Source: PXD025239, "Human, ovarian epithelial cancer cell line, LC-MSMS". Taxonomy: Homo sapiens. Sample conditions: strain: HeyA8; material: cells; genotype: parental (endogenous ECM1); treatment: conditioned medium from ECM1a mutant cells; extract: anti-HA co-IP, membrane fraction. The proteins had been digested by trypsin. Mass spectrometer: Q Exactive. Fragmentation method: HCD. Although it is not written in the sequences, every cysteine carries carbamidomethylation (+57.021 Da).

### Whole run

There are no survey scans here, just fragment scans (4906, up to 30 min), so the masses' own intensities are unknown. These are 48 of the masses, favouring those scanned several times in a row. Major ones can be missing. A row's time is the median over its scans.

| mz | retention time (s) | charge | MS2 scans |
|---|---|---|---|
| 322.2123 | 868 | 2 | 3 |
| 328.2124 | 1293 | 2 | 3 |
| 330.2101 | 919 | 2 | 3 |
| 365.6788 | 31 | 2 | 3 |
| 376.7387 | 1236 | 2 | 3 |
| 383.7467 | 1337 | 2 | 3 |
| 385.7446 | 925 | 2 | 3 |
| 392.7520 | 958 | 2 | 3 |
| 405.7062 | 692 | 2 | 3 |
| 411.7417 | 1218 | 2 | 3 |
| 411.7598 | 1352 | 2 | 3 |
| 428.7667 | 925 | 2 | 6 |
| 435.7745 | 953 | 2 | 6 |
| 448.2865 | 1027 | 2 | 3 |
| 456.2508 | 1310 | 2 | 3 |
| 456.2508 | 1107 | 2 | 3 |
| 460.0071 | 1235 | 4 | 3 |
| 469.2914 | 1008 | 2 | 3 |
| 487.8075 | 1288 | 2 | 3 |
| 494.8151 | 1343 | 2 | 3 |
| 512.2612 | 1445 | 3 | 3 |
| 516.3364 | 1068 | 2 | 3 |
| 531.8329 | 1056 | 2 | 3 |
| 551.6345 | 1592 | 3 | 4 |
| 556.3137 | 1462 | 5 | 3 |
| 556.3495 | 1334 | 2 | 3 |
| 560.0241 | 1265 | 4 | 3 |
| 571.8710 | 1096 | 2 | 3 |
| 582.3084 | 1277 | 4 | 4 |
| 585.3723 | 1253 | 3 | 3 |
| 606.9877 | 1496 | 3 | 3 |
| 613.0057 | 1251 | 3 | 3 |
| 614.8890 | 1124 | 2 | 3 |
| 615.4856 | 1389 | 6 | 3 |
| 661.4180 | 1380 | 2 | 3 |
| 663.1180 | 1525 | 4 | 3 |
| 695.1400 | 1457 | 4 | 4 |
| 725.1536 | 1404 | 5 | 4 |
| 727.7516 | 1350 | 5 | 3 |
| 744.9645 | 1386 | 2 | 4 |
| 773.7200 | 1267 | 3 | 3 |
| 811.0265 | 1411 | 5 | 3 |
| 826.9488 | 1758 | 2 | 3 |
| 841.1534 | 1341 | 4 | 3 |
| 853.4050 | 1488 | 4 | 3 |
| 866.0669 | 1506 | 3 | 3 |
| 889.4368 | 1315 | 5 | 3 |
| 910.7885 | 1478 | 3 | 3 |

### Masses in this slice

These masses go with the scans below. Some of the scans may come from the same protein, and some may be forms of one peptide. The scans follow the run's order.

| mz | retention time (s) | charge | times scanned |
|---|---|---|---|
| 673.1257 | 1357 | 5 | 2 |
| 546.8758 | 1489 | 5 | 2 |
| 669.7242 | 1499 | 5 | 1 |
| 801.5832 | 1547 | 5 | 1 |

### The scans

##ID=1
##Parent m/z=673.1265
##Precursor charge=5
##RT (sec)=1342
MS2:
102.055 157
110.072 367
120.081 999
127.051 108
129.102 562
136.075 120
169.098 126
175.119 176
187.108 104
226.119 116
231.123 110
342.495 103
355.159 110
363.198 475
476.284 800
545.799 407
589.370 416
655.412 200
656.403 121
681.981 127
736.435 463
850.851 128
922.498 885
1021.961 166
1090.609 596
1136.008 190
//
Ranking: not identified

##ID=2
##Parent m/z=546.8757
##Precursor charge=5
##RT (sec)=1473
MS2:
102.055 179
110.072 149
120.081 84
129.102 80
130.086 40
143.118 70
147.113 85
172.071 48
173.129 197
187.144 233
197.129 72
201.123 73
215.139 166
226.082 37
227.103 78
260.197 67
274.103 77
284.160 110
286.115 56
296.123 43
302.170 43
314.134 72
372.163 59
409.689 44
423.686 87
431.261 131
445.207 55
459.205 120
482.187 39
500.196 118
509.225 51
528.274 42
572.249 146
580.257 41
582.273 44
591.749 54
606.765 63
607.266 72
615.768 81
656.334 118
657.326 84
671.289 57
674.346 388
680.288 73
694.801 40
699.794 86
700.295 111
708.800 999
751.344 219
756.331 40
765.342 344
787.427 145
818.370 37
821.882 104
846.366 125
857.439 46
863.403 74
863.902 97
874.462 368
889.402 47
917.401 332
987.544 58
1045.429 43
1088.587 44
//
Ranking: no reliable match

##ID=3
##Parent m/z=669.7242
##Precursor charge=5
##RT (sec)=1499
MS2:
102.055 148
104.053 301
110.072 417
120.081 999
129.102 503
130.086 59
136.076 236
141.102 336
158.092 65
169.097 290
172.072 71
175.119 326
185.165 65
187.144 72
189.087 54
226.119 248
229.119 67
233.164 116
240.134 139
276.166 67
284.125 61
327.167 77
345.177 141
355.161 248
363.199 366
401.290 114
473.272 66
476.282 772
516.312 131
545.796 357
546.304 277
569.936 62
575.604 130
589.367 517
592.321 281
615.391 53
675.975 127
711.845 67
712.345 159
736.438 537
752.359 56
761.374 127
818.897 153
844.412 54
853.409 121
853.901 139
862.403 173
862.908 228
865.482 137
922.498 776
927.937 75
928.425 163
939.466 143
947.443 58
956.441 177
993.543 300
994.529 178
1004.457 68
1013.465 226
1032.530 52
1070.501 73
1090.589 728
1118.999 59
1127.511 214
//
Ranking:
* TGFSTSPESPYTHWKQTVFYMEDYLTVK selected as M+2 (tentative)
Matched peaks:
imm(E)	102.055
imm(M)	104.053
imm(H)	110.072
imm(F)	120.081
y1-18	129.102
y1-17	130.086
imm(Y)	136.076
y13^2	818.897
b15^2	853.901

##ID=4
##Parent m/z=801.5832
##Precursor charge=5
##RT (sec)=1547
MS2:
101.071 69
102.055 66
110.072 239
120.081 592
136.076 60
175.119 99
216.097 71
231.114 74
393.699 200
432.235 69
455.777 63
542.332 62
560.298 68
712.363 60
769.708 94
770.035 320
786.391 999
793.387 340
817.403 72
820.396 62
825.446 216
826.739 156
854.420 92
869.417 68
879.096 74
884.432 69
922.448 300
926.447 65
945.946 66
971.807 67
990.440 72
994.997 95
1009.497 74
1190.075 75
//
Ranking:
* ERPEISLPSDFEHTIHVGFDAVTGEFTGM(+15.99)PEQWAR selected as M+2 (fairly confident)
Matched peaks:
imm(Q)	101.071
a1	102.055
imm(H)	110.072
imm(F)	120.081
y1	175.119
y6^2	393.699
y3	432.235
y4	560.298
b6	712.363
b20^3	769.708
b20^3 isotope	770.035
y6	786.391
b21^3	793.387
b7	825.446
b24^3	879.096
y8-64	926.447
y8	990.440

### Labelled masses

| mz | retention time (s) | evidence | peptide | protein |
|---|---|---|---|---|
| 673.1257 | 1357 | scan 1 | no label | - |
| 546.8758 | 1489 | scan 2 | no label | - |
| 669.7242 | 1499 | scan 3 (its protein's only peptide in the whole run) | TGFSTSPESPYTHWKQTVFYMEDYLTVK selected as M+2 (only a guess) | PRMT1, if the peptide is right (rests on one peptide) |
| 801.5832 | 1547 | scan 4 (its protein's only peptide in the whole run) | ERPEISLPSDFEHTIHVGFDAVTGEFTGM(+15.99)PEQWAR selected as M+2 | PAK1 (rests on one peptide) |